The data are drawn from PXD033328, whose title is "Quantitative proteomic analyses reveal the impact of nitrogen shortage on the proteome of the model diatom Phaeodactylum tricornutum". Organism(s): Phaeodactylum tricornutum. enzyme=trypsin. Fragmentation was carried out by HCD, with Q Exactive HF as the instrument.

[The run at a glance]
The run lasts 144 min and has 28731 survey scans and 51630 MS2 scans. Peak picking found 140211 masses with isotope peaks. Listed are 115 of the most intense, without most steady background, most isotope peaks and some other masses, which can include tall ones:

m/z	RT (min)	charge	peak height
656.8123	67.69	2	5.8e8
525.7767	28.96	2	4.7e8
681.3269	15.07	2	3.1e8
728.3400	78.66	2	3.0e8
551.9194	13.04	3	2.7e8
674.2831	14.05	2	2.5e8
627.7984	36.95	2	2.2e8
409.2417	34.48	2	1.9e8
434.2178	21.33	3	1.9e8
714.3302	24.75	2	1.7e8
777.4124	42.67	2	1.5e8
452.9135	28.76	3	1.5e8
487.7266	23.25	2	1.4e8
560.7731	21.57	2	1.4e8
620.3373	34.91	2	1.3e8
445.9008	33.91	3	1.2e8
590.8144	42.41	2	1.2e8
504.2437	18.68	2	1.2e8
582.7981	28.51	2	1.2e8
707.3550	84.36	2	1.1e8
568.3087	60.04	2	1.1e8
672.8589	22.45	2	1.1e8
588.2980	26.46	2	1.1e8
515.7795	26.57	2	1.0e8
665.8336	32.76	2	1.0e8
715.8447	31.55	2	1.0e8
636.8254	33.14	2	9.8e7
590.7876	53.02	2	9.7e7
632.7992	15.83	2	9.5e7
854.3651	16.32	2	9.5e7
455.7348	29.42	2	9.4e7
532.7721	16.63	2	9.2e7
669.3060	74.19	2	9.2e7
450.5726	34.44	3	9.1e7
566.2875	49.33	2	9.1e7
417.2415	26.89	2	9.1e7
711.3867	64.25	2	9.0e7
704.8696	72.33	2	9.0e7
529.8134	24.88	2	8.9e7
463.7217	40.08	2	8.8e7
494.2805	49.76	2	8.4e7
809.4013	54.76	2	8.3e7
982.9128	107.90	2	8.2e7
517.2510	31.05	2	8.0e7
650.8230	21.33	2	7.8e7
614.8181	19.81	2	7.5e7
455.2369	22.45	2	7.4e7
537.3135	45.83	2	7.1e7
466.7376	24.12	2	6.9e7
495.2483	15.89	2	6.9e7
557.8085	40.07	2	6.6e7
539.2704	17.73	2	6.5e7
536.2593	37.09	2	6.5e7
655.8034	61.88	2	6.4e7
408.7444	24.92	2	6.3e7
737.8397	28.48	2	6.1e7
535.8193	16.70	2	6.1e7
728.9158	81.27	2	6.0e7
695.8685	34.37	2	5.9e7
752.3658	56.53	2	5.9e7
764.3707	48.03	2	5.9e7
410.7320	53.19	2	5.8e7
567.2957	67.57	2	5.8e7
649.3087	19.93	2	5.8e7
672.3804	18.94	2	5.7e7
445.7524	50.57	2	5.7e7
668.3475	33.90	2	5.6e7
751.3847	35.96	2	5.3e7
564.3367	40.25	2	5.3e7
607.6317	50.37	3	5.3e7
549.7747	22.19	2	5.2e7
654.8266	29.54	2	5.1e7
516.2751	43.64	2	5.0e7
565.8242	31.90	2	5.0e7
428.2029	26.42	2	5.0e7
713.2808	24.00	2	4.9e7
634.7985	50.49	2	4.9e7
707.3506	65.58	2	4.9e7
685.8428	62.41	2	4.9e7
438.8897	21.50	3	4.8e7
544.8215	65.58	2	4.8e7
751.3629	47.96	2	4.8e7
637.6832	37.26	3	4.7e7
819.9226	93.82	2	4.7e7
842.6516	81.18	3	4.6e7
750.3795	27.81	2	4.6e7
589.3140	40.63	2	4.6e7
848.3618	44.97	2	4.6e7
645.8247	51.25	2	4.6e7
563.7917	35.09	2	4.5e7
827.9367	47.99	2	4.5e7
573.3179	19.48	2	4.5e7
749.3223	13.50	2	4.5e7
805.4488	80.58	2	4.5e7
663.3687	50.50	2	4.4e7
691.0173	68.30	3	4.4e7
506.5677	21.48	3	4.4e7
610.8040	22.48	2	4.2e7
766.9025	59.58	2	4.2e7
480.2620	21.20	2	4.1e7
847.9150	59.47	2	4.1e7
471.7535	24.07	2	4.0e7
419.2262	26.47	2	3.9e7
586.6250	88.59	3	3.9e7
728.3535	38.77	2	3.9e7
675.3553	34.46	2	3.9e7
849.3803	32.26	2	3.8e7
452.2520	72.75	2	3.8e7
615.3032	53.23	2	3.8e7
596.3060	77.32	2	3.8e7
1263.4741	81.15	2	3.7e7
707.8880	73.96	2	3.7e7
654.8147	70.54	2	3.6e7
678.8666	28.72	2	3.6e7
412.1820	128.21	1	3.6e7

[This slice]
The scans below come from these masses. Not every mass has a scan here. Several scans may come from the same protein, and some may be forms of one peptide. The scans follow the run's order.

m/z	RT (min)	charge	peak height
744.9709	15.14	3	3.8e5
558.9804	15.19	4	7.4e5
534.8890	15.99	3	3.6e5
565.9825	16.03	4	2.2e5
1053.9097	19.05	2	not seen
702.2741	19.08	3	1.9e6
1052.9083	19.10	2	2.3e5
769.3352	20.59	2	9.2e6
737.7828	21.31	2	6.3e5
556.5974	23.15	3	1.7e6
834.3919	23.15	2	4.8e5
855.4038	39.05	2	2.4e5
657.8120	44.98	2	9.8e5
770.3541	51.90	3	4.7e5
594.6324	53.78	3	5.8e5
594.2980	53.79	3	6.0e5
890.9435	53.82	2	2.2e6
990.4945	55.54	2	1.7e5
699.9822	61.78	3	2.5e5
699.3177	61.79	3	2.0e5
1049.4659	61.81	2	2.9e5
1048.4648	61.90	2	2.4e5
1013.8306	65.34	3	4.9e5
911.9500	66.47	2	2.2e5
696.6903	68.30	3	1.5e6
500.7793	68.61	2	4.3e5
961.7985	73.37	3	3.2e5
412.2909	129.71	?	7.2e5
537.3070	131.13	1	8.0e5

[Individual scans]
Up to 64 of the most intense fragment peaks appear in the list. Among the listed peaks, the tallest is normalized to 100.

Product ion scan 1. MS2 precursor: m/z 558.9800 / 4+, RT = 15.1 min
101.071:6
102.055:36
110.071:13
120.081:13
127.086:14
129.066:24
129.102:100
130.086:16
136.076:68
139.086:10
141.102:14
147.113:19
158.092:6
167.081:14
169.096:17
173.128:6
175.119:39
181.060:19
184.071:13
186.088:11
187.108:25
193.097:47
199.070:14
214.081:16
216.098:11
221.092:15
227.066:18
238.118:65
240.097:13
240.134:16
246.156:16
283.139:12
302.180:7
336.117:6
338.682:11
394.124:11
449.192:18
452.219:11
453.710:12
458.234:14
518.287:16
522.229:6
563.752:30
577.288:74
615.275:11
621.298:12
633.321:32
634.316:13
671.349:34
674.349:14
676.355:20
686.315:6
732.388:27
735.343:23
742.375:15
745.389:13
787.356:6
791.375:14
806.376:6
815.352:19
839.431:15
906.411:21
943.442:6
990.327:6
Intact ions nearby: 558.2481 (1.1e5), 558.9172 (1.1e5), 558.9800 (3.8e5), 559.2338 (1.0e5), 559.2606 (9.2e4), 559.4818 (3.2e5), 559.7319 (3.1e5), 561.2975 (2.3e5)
ID: EDEEKM[+15.9949]DDVGYDDVGGC[+57.0215]RK, 0.90
Fragment annotation: a1 102.06 | y1-H2O 129.10 | y1-NH3 130.09 | Y immonium 136.08 | y1 147.11 | b2-H2O 227.07 | GYD internal 336.12 | y6++ 338.68 | YDD internal 394.12 | y8++ 453.71 | y10++ 563.75 | y5 577.29 | y6 676.36 | y7 791.38 | y8 906.41 | b8-H2O 990.33

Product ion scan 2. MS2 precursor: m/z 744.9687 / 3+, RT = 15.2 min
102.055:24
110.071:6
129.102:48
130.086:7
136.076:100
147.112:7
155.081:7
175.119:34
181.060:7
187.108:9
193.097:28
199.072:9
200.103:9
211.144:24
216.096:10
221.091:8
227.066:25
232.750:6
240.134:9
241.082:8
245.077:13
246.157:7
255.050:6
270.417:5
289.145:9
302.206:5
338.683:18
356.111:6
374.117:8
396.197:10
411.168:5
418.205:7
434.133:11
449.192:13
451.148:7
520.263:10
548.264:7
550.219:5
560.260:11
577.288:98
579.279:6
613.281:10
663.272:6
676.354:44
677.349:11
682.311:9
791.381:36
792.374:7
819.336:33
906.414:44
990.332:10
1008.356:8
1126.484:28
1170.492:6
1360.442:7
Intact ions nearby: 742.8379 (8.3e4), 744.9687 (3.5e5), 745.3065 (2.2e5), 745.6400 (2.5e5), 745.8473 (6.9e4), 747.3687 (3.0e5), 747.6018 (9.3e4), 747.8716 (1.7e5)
The same neutral mass as scan 1, at another charge and at about the same time. Recurring here: scan 1's y1, y5, y6, y6++, y7 and y8.
ID: EDEEKM[+15.9949]DDVGYDDVGGC[+57.0215]RK, 0.99
Fragment annotation: a1 102.06 | y1-H2O 129.10 | y1-NH3 130.09 | Y immonium 136.08 | y1 147.11 | GY-CO internal 193.10 | GY internal 221.09 | b2-H2O 227.07 | b2 245.08 | y5++ 289.15 | y6++ 338.68 | b3-H2O 356.11 | b3 374.12 | y7++ 396.20 | GYDD internal 451.15 | y4 520.26 | y5-NH3 560.26 | y5 577.29 | y11++ 613.28 | y6 676.35 | y7 791.38 | y8 906.41 | b8-H2O 990.33 | b8 1008.36 | y10 1126.48

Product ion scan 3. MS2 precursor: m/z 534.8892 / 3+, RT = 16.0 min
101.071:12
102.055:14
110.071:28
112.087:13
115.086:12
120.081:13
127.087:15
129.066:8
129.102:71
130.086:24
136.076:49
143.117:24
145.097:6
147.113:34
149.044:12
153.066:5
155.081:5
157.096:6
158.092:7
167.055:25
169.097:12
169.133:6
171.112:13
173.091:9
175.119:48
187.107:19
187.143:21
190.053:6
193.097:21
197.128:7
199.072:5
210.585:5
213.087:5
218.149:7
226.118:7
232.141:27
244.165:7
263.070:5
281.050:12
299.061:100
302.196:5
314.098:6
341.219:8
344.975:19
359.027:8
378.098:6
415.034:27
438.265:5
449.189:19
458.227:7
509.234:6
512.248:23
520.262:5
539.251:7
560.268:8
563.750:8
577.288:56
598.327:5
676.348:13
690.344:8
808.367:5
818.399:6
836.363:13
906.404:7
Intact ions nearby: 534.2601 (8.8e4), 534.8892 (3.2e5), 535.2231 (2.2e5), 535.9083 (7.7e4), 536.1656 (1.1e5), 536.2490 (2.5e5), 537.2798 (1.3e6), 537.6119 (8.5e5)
Compared with scan 2, this peptide measures about 630.24 Da lighter. Recurring here: that scan's y1, y4, y5, y6 and y8.
ID: M[+15.9949]DDVGYDDVGGC[+57.0215]RK, 0.99
Fragment annotation: R-NH3 immonium 112.09 | y1-H2O 129.10 | y1-NH3 130.09 | Y immonium 136.08 | y1 147.11 | b2-CH4SO 199.07 | b2 263.07 | b3-CH4SO 314.10 | b3 378.10 | y4 520.26 | y5-NH3 560.27 | y10++ 563.75 | y5 577.29 | y6 676.35 | y8 906.40

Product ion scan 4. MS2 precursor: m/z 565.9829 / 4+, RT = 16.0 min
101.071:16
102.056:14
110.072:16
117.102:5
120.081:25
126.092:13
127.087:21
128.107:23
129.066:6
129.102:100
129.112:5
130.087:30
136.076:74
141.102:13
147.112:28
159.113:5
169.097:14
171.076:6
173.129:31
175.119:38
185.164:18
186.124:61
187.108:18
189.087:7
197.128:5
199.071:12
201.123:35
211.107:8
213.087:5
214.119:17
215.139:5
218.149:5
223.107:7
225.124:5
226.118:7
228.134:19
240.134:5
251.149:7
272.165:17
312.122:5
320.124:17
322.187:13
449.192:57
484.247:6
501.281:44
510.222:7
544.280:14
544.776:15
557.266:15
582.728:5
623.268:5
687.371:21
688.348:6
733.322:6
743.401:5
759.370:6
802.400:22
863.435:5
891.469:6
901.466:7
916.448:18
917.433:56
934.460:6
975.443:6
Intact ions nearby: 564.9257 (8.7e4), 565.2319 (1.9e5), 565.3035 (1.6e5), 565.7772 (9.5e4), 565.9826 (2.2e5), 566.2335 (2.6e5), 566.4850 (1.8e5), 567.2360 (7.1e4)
ID: not identified

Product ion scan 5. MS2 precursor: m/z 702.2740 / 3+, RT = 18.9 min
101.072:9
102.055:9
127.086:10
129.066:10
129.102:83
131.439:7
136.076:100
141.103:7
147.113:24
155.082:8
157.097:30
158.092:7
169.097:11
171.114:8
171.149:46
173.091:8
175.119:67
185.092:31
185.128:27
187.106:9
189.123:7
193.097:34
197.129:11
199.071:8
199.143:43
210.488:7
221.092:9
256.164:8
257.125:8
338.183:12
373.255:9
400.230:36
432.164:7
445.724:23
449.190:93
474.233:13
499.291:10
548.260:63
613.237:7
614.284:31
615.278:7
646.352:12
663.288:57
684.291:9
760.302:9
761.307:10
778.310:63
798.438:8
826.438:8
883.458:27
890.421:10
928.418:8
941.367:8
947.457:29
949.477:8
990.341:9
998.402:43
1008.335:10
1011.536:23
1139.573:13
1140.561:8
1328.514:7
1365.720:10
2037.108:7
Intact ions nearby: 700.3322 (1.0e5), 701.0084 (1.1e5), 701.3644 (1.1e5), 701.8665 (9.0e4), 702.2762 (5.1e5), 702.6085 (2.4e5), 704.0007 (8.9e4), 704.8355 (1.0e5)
Relative to scan 2, this peptide measures about 128.08 Da lighter. Recurring here: scan 2's b8. Moved by the same mass: scan 2's y6 to 548.26 (y5 here), y7 to 663.29 (y6 here), y10 to 998.40 (y9 here).
ID: EDEEKM[+15.9949]DDVGYDDVGGC[+57.0215]R, 0.90
Fragment annotation: a1 102.06 | VG-CO internal 129.10 | Y immonium 136.08 | VG internal 157.10 | y1-NH3 158.09 | y1 175.12 | GY-CO internal 193.10 | GY internal 221.09 | y4-NH3 432.16 | y4 449.19 | y5 548.26 | b5-H2O 613.24 | y6 663.29 | y7-H2O 760.30 | y7 778.31 | y8 941.37 | b8-H2O 990.34 | y9 998.40 | b8 1008.34

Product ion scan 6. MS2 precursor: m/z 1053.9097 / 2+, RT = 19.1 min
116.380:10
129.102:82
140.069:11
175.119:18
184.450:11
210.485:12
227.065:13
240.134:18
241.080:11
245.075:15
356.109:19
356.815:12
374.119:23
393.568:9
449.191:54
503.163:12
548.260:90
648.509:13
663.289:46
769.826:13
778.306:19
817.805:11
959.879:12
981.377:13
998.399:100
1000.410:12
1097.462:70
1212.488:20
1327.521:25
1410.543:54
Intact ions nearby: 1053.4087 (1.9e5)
ID: EDEEKM[+15.9949]DDVGYDDVGGC[+57.0215]R via the M+2 peak, 0.99
Fragment annotation: y1 175.12 | b2-H2O 227.07 | b2 245.08 | b3-H2O 356.11 | b3 374.12 | y4 449.19 | b4 503.16 | y5 548.26 | y6 663.29 | b6 778.31 | y9-NH3 981.38 | y9 998.40 | y10 1097.46 | y11 1212.49 | b11 1327.52

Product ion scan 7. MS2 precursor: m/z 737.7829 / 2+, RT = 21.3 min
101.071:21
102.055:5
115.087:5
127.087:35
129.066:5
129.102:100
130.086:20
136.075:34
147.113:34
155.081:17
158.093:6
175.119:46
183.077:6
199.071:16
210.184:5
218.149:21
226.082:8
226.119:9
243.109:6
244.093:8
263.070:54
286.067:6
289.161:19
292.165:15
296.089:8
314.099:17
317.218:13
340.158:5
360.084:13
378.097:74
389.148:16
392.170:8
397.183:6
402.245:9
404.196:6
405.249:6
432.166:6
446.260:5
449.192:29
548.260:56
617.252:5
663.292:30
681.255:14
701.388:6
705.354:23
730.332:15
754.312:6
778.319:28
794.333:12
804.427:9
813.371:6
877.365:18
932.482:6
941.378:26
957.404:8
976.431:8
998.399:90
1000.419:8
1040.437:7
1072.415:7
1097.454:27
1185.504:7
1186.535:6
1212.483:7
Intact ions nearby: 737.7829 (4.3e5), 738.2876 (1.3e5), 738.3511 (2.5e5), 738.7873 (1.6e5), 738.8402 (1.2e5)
Compared with scan 3, this peptide measures about 128.09 Da lighter. The peaks in common include scan 3's b2 and b3. Shifted by that mass: that scan's y4 to 392.17 (y3 here), y5 to 449.19 (y4 here), y6 to 548.26 (y5 here), y8 to 778.32 (y7 here).
ID: M[+15.9949]DDVGYDDVGGC[+57.0215]R, 0.99
Fragment annotation: Y immonium 136.08 | y1-NH3 158.09 | y1 175.12 | b2-CH4SO 199.07 | b2 263.07 | b3-CH4SO 314.10 | b3-H2O 360.08 | b3 378.10 | y3 392.17 | y4-NH3 432.17 | y4 449.19 | y5 548.26 | y6 663.29 | y7 778.32 | y8 941.38 | y9 998.40 | y11 1212.48
Likely co-fragmented peptide: GPQNM[+15.9949]QVC[+57.0215]VEVAK [z=2] - y1 147.11 | b2 155.08 | y2 218.15 | y3 317.22 | b4 397.18 | y4 446.26 | y7 804.43 | y8 932.48

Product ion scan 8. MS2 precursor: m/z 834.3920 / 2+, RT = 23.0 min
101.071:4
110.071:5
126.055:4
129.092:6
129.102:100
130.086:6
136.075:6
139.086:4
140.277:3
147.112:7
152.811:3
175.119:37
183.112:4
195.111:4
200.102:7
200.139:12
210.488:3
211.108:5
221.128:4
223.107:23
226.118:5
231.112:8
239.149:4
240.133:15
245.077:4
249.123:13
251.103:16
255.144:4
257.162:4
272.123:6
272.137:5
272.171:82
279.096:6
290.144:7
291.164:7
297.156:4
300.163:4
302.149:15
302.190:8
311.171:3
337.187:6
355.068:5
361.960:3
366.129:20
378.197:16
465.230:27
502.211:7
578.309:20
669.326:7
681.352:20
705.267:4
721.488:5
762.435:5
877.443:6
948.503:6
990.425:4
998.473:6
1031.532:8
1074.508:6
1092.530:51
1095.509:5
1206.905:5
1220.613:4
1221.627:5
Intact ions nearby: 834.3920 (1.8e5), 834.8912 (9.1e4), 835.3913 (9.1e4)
ID: AKDEEM[+15.9949]ADAILSSGSK, 0.99
Fragment annotation: y1-H2O 129.10 | y1-NH3 130.09 | y1 147.11 | b2-NH3 183.11 | b2 200.14 | y3 291.16 | b3-H2O 297.16 | y4 378.20 | y5 465.23 | y6 578.31 | y8 762.44 | y10 948.50 | y11-CH4SO 1031.53

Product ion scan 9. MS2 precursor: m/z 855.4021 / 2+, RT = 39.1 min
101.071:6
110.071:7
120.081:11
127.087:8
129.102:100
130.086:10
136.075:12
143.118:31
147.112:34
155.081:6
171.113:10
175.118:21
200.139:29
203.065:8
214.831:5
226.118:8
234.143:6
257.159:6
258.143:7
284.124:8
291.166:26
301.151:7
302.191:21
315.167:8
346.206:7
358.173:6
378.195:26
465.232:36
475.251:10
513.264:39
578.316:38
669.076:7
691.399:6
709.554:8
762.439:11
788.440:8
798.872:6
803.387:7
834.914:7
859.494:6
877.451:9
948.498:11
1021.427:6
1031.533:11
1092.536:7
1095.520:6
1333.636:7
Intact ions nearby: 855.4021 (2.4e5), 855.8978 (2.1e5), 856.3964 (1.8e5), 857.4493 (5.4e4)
Against scan 8, the neutral mass is about 42.02 Da heavier. The peaks in common include that scan's y1, y3, y4, y5, y6, y8 and y10.
ID: [+42.0106]-AKDEEM[+15.9949]ADAILSSGSK, 0.99
Fragment annotation: y1-H2O 129.10 | y1-NH3 130.09 | y1 147.11 | y2 234.14 | y3 291.17 | y4 378.20 | y5 465.23 | y6 578.32 | y7 691.40 | y8 762.44 | y15++ 798.87 | y9 877.45 | y10 948.50 | y11-CH4SO 1031.53 | y11 1095.52

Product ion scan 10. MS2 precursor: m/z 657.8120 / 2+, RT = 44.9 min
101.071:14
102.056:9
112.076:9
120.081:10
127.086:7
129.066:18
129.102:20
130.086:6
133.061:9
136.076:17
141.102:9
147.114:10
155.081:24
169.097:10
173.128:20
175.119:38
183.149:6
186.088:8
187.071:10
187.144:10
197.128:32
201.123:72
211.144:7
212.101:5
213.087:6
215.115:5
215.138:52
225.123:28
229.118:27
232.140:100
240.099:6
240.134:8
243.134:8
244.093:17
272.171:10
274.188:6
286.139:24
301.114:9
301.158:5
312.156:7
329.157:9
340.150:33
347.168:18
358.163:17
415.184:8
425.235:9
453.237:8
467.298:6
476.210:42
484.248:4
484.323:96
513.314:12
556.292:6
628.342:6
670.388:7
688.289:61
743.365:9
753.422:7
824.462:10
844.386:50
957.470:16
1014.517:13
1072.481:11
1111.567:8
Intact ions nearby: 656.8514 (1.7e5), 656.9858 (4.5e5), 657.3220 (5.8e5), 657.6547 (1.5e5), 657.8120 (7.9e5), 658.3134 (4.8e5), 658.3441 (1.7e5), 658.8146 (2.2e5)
ID: EIDIGVPDEN[+0.9840]GR, 0.99
Fragment annotation: a1 102.06 | y1 175.12 | VP internal 197.13 | ID-CO internal 201.12 | PD internal 213.09 | y2-NH3 215.12 | a2 215.14 | b2-H2O 225.12 | ID internal 229.12 | y2 232.14 | b2 243.13 | DIG internal 286.14 | VPD internal 312.16 | y3-H2O 329.16 | b3-H2O 340.15 | y3 347.17 | b3 358.16 | b4-H2O 453.24 | y4 476.21 | y6 688.29 | y8 844.39 | y9 957.47 | y10 1072.48

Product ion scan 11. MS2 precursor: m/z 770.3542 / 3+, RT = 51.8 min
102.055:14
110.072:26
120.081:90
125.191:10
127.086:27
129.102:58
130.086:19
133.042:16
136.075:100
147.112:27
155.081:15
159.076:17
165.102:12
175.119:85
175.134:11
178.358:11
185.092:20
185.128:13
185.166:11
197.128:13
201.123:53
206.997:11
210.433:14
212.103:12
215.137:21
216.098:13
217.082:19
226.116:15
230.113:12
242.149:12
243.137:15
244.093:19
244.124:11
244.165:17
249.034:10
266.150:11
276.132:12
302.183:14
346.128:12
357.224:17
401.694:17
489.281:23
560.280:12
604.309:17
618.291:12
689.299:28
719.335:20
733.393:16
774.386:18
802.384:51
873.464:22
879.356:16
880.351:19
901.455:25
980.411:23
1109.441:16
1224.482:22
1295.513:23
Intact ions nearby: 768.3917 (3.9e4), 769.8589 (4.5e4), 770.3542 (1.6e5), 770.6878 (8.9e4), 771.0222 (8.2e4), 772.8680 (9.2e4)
ID: GRDTVC[+57.0215]IVLADETC[+57.0215]DDTNVR, 0.99
Fragment annotation: E immonium 102.06 | C(cam) immonium 133.04 | y1 175.12 | b7++ 401.69 | y4 489.28 | y5 604.31 | b6 689.30 | y6 719.34 | a7 774.39 | b7 802.38 | a8 873.46 | y7 879.36 | b8 901.46 | y8 980.41 | y9 1109.44 | y10 1224.48 | y11 1295.51

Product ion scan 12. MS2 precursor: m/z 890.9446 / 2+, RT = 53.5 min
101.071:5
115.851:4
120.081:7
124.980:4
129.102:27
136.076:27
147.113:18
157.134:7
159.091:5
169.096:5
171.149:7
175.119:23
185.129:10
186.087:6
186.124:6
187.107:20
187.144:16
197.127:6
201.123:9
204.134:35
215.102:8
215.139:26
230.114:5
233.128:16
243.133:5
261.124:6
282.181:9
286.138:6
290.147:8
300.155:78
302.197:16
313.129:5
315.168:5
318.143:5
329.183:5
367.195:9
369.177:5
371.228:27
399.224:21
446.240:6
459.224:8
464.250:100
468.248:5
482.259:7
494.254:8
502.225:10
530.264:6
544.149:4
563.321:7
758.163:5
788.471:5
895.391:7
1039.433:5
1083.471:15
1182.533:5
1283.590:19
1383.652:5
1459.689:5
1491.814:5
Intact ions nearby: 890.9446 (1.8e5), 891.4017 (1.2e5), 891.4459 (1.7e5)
ID: LADVVTVTSC[+57.0215]GDVPYGK, 0.99
Fragment annotation: y1-H2O 129.10 | Y immonium 136.08 | y1 147.11 | a2 157.13 | b2 185.13 | y2-H2O 186.12 | y2-NH3 187.11 | VP internal 197.13 | VT internal 201.12 | y2 204.13 | DV internal 215.10 | PY-CO internal 233.13 | PY internal 261.12 | ADV internal 286.14 | b3 300.16 | PYG internal 318.14 | y3 367.20 | GDVP internal 369.18 | a4 371.23 | b4 399.22 | y4-H2O 446.24 | y4 464.25 | y5 563.32 | y8 895.39 | y10 1083.47 | y11 1182.53 | y12 1283.59

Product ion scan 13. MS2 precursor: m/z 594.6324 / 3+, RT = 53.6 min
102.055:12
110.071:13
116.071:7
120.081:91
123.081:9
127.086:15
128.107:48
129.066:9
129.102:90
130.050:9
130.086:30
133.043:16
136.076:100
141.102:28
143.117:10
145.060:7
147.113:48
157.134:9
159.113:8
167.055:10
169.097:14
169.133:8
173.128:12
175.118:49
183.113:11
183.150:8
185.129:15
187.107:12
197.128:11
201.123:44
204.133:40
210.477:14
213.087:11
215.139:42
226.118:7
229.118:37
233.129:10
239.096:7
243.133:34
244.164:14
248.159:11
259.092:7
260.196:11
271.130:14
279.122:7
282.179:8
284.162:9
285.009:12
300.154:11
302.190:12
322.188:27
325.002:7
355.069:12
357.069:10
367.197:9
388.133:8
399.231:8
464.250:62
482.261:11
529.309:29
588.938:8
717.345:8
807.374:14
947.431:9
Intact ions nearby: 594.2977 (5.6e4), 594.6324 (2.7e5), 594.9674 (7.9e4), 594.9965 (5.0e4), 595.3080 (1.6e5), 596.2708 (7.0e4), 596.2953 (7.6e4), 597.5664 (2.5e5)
ID: LADVVTVTSC[+57.0215]GDVPYGK via the M+1 peak, 0.90
Fragment annotation: y1-H2O 129.10 | y1-NH3 130.09 | C(cam) immonium 133.04 | Y immonium 136.08 | y1 147.11 | a2 157.13 | b2 185.13 | y2-NH3 187.11 | y2 204.13 | b3 300.15 | y3 367.20 | y4 464.25 | y7-H2O 717.35

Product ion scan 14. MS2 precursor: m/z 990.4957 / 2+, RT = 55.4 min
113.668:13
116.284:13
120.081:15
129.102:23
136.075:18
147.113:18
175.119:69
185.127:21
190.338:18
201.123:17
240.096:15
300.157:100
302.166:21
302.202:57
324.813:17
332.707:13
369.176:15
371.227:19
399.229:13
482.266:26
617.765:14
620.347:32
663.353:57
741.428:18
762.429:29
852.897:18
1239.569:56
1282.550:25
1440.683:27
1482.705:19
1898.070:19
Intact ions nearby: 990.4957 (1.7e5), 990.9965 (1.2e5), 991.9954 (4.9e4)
ID: unknown

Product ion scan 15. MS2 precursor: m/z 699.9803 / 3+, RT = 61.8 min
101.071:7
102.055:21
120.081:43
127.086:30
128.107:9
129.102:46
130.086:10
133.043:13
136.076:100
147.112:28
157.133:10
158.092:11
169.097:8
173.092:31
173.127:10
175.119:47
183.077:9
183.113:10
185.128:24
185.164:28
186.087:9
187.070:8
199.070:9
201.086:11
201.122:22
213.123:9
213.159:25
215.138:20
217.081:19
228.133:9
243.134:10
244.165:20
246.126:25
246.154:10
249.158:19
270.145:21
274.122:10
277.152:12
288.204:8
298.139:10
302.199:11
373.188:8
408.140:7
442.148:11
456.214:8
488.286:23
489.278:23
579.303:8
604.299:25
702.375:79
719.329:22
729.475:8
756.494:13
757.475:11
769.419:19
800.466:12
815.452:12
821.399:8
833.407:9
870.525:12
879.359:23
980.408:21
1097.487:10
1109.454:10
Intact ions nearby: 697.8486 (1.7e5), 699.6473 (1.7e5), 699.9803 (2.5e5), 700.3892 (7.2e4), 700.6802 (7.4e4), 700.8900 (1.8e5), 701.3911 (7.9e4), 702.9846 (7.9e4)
ID: DTVC[+57.0215]IVLADETC[+57.0215]DDTNVR via the M+2 peak, 0.90
Fragment annotation: E immonium 102.06 | C(cam) immonium 133.04 | y1-NH3 158.09 | y1 175.12 | b2-H2O 199.07 | b2 217.08 | b3-H2O 298.14 | y4 489.28 | y5 604.30 | y6 719.33 | y7 879.36 | y8 980.41 | y9 1109.45

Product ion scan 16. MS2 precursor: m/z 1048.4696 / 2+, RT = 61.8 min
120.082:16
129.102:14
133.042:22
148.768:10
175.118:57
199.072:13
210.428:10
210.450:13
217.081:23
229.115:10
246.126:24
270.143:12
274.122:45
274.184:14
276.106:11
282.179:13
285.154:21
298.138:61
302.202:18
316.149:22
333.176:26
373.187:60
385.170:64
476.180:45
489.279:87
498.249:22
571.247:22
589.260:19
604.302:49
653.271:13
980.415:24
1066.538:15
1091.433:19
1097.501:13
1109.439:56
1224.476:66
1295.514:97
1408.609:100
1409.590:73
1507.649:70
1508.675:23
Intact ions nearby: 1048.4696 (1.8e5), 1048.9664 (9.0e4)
Against scan 11, this peptide measures about 213.12 Da lighter. Shared peaks include that scan's y1, y4, y5, y8, y9, y10 and y11. Moved by the same mass: scan 11's b6 to 476.18 (b4 here), b7 to 589.26 (b5 here).
ID: DTVC[+57.0215]IVLADETC[+57.0215]DDTNVR, 0.99
Fragment annotation: C(cam) immonium 133.04 | y1 175.12 | b2-H2O 199.07 | b2 217.08 | C[+57.0215]I-CO internal 246.13 | C[+57.0215]I internal 274.12 | y2 274.18 | b3-H2O 298.14 | b3 316.15 | VC[+57.0215]I internal 373.19 | b4 476.18 | y4 489.28 | b5-H2O 571.25 | b5 589.26 | y5 604.30 | y8 980.42 | y9-H2O 1091.43 | y9 1109.44 | y10 1224.48 | y11 1295.51 | y12 1408.61 | y13 1507.65

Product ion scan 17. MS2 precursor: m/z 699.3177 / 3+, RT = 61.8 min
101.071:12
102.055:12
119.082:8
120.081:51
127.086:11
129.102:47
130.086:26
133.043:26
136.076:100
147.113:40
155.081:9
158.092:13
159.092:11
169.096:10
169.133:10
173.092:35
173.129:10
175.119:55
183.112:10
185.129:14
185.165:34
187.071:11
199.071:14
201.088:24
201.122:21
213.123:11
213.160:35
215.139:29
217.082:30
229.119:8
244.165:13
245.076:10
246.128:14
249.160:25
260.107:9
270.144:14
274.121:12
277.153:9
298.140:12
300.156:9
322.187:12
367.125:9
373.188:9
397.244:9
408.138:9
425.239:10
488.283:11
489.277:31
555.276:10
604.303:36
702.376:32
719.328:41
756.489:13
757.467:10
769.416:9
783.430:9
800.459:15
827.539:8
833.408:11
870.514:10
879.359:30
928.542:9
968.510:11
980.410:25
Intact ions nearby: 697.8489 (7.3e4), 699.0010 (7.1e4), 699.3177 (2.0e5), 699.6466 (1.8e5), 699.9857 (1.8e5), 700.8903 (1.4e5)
Same neutral mass as scan 16, in a different charge state and at about the same time. The peaks in common include that scan's b2, y1, y4, y5 and y8.
ID: DTVC[+57.0215]IVLADETC[+57.0215]DDTNVR, 0.90
Fragment annotation: E immonium 102.06 | C(cam) immonium 133.04 | y1-NH3 158.09 | y1 175.12 | b2-H2O 199.07 | b2 217.08 | b3-H2O 298.14 | LAD internal 300.16 | VC[+57.0215]I internal 373.19 | y4 489.28 | y5 604.30 | y6 719.33 | y7 879.36 | y8 980.41

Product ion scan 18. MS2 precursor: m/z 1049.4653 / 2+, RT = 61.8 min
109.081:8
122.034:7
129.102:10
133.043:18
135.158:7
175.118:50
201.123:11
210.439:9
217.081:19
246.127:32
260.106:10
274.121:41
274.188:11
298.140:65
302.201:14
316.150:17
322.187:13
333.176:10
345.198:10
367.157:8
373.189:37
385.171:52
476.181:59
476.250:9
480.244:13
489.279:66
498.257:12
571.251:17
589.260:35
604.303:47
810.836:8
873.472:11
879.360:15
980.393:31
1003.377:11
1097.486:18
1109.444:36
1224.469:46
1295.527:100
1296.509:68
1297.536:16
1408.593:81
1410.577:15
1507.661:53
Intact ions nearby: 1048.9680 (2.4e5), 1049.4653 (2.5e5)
ID: DTVC[+57.0215]IVLADETC[+57.0215]DDTNVR via the M+2 peak, 0.99
Fragment annotation: C(cam) immonium 133.04 | y1 175.12 | TV internal 201.12 | b2 217.08 | C[+57.0215]I-CO internal 246.13 | VC[+57.0215] internal 260.11 | C[+57.0215]I internal 274.12 | y2 274.19 | b3-H2O 298.14 | b3 316.15 | VC[+57.0215]I internal 373.19 | b4 476.18 | y4 489.28 | b5-H2O 571.25 | b5 589.26 | y5 604.30 | y7 879.36 | y8 980.39 | y9 1109.44 | y10 1224.47 | y11 1295.53 | y12 1408.59 | y13 1507.66

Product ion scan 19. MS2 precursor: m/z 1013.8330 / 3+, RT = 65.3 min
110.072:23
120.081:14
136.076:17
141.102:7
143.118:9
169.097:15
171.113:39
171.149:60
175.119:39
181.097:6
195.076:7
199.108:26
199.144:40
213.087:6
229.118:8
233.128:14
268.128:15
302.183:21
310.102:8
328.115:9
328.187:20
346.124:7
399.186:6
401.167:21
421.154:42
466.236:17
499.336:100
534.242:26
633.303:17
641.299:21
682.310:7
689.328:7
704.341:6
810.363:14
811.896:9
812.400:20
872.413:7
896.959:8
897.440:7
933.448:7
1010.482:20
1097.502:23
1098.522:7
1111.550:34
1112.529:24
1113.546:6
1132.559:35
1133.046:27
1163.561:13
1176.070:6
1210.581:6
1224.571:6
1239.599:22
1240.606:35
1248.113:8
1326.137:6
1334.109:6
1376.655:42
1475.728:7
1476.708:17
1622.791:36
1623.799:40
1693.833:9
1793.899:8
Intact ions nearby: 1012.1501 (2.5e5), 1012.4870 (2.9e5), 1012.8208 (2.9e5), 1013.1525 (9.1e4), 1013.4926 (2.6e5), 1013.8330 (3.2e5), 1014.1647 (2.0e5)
ID: VVETDPAPYC[+57.0215]IVAPDTVIHC[+57.0215]EGDPVKR via the M+2 peak, 0.90
Fragment annotation: H immonium 110.07 | Y immonium 136.08 | a2 171.15 | y1 175.12 | b2 199.14 | ETD-H2O internal 328.12 | b3 328.19 | ETD internal 346.12 | PYC[+57.0215] internal 421.15 | y4 499.34 | PYC[+57.0215]I internal 534.24 | PYC[+57.0215]IV internal 633.30 | PYC[+57.0215]IVA internal 704.34 | y14++ 811.90 | y14++ isotope 812.40 | y16++ 896.96 | y9 1097.50 | y20++ 1163.56 | y10 1210.58 | y14 1622.79 | y14 isotope 1623.80 | y15 1693.83

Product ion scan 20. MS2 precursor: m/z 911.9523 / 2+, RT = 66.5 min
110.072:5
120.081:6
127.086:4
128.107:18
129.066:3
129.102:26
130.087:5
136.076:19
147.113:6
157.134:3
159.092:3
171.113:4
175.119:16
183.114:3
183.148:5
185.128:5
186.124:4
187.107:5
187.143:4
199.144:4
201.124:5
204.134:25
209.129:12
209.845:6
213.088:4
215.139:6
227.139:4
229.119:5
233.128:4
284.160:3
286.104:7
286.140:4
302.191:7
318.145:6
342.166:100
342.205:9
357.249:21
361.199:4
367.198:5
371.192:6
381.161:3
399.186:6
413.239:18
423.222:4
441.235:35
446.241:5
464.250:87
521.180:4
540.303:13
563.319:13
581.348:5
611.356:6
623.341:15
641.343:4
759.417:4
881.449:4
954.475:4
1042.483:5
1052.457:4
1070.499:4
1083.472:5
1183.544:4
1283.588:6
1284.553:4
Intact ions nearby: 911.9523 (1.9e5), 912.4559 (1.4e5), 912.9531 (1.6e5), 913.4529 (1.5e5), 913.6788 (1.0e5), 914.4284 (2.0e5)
Against scan 12, this peptide measures about 42.02 Da heavier. The peaks in common include scan 12's y1, y2, y3, y4, y5, y10 and y12. Moved by the same mass: that scan's b2 to 227.14, b3 to 342.17, b4 to 441.24.
ID: [+42.0106]-LADVVTVTSC[+57.0215]GDVPYGK, 0.90
Fragment annotation: a1 128.11 | y1-H2O 129.10 | y1-NH3 130.09 | Y immonium 136.08 | y1 147.11 | VT-H2O internal 183.11 | y2-H2O 186.12 | y2-NH3 187.11 | a2 199.14 | VT internal 201.12 | y2 204.13 | b2-H2O 209.13 | b2 227.14 | ADV internal 286.14 | PYG internal 318.15 | b3 342.17 | y3 367.20 | a4 413.24 | b4-H2O 423.22 | b4 441.24 | y4-H2O 446.24 | y4 464.25 | b5 540.30 | y5 563.32 | b6-H2O 623.34 | y10 1083.47 | y12 1283.59

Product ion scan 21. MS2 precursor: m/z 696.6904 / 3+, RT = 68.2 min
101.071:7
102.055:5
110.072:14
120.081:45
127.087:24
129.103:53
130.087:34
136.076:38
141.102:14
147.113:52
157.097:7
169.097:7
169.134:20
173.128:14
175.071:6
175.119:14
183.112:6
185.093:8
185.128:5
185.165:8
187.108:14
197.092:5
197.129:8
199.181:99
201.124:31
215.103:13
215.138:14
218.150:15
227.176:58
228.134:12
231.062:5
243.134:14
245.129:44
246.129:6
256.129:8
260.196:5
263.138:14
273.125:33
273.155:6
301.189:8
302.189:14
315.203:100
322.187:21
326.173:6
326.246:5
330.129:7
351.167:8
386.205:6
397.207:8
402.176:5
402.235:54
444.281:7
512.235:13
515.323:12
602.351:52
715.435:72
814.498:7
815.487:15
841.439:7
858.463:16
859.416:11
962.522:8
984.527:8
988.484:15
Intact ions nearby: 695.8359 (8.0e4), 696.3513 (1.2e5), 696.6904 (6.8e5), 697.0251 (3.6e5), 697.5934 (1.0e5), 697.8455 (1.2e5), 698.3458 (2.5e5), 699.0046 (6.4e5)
ID: LIVDDATNDDNSVISLSPAK via the M+1 peak, 0.98
Fragment annotation: y1-H2O 129.10 | y1-NH3 130.09 | PA-CO internal 141.10 | y1 147.11 | SP-CO internal 157.10 | PA internal 169.10 | SP internal 185.09 | SV internal 187.11 | a2 199.18 | y2-NH3 201.12 | VD internal 215.10 | y2 218.15 | b2 227.18 | DD internal 231.06 | SPA internal 256.13 | y3 315.20 | b3 326.25 | VDD internal 330.13 | y4 402.24 | y5 515.32 | y6 602.35 | y7 715.44 | y8 814.50

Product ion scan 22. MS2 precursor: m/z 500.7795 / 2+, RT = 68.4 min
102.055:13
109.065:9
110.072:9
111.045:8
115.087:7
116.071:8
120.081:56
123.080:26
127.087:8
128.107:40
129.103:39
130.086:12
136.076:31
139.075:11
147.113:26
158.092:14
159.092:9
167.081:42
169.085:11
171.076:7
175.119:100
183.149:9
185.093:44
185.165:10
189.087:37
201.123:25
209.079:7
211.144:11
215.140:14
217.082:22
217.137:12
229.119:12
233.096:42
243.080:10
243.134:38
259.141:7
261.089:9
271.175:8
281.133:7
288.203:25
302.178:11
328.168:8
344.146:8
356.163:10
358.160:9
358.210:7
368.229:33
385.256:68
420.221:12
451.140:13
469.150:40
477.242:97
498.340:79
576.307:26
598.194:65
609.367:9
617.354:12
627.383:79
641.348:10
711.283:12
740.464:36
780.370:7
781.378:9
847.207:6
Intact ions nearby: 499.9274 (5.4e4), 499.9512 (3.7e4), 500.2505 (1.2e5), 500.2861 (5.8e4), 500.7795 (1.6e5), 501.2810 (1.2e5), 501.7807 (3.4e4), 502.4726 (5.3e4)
ID: EMIELPLR, 0.99
Fragment annotation: a1 102.06 | y1-NH3 158.09 | y1 175.12 | a2 233.10 | b2-H2O 243.08 | b2 261.09 | y2-NH3 271.18 | y2 288.20 | b3-H2O 356.16 | y3-NH3 368.23 | y3 385.26 | y4 498.34 | y5-H2O 609.37 | y5 627.38 | y6 740.46

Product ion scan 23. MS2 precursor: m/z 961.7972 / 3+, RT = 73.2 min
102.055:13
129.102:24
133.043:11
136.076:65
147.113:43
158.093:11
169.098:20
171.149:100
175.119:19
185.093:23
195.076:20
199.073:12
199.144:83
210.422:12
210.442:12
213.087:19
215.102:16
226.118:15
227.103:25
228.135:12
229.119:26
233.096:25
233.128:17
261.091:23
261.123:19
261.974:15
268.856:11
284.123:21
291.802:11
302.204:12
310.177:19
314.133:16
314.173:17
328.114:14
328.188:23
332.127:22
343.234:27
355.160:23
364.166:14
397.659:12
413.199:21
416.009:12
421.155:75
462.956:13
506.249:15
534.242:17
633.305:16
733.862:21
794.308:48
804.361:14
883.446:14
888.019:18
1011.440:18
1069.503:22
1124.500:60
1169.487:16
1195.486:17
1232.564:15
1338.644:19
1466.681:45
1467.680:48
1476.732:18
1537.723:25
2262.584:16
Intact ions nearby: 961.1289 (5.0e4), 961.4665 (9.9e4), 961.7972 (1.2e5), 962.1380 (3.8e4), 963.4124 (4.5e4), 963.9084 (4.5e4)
ID: VVETDPAPYC[+57.0215]IVAPDTVIHC[+57.0215]EGDPVK via the M+2 peak, 0.90
Fragment annotation: E immonium 102.06 | y1-H2O 129.10 | C(cam) immonium 133.04 | Y immonium 136.08 | y1 147.11 | a2 171.15 | b2 199.14 | DPA internal 284.12 | b3-H2O 310.18 | TDP internal 314.13 | b3 328.19 | y3 343.23 | PYC[+57.0215] internal 421.16 | PYC[+57.0215]I internal 534.24 | PYC[+57.0215]IV internal 633.31 | y13++ 733.86 | y7 804.36 | y13 1466.68 | y13 isotope 1467.68 | y14 1537.72

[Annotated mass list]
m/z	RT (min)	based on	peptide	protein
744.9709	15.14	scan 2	EDEEKM[+15.9949]DDVGYDDVGGC[+57.0215]RK	hCdc48
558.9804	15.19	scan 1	EDEEKM[+15.9949]DDVGYDDVGGC[+57.0215]RK	hCdc48
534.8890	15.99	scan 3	M[+15.9949]DDVGYDDVGGC[+57.0215]RK	hCdc48
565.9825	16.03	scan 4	unassigned	-
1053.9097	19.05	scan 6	EDEEKM[+15.9949]DDVGYDDVGGC[+57.0215]R via the M+2 peak	hCdc48
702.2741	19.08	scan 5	EDEEKM[+15.9949]DDVGYDDVGGC[+57.0215]R	hCdc48
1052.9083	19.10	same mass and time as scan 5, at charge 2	EDEEKM[+15.9949]DDVGYDDVGGC[+57.0215]R	hCdc48
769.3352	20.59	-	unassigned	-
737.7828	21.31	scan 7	M[+15.9949]DDVGYDDVGGC[+57.0215]R	hCdc48
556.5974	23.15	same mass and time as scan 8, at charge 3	AKDEEM[+15.9949]ADAILSSGSK	hCdc48
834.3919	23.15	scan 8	AKDEEM[+15.9949]ADAILSSGSK	hCdc48
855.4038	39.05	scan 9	[+42.0106]-AKDEEM[+15.9949]ADAILSSGSK	hCdc48
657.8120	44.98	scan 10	EIDIGVPDEN[+0.9840]GR	hCdc48
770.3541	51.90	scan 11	GRDTVC[+57.0215]IVLADETC[+57.0215]DDTNVR	hCdc48
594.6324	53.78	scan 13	LADVVTVTSC[+57.0215]GDVPYGK via the M+1 peak	hCdc48
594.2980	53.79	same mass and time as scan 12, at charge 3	LADVVTVTSC[+57.0215]GDVPYGK	hCdc48
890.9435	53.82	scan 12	LADVVTVTSC[+57.0215]GDVPYGK	hCdc48
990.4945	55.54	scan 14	unassigned	-
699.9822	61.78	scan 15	DTVC[+57.0215]IVLADETC[+57.0215]DDTNVR via the M+2 peak	hCdc48
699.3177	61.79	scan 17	DTVC[+57.0215]IVLADETC[+57.0215]DDTNVR	hCdc48
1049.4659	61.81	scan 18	DTVC[+57.0215]IVLADETC[+57.0215]DDTNVR via the M+2 peak	hCdc48
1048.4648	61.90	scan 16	DTVC[+57.0215]IVLADETC[+57.0215]DDTNVR	hCdc48
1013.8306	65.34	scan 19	VVETDPAPYC[+57.0215]IVAPDTVIHC[+57.0215]EGDPVKR via the M+2 peak	hCdc48
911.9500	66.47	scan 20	[+42.0106]-LADVVTVTSC[+57.0215]GDVPYGK	hCdc48
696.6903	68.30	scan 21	LIVDDATNDDNSVISLSPAK via the M+1 peak	hCdc48
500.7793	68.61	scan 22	EMIELPLR	hCdc48
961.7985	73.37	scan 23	VVETDPAPYC[+57.0215]IVAPDTVIHC[+57.0215]EGDPVK via the M+2 peak	hCdc48
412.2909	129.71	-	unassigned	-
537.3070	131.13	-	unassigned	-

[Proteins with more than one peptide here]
- Scans 1, 2, 3, 5, 6, 7, 8, 9, 10, 11, 12, 13, 15, 16, 17, 18, 19, 20, 21, 22 and 23: 13 peptides of Cell division cycle protein 48 (hCdc48, B5Y3R0). These scans cover residues 2-17, 24-43, 62-81, 94-110, 163-208, 215-222 and 363-374 of its 806 residues.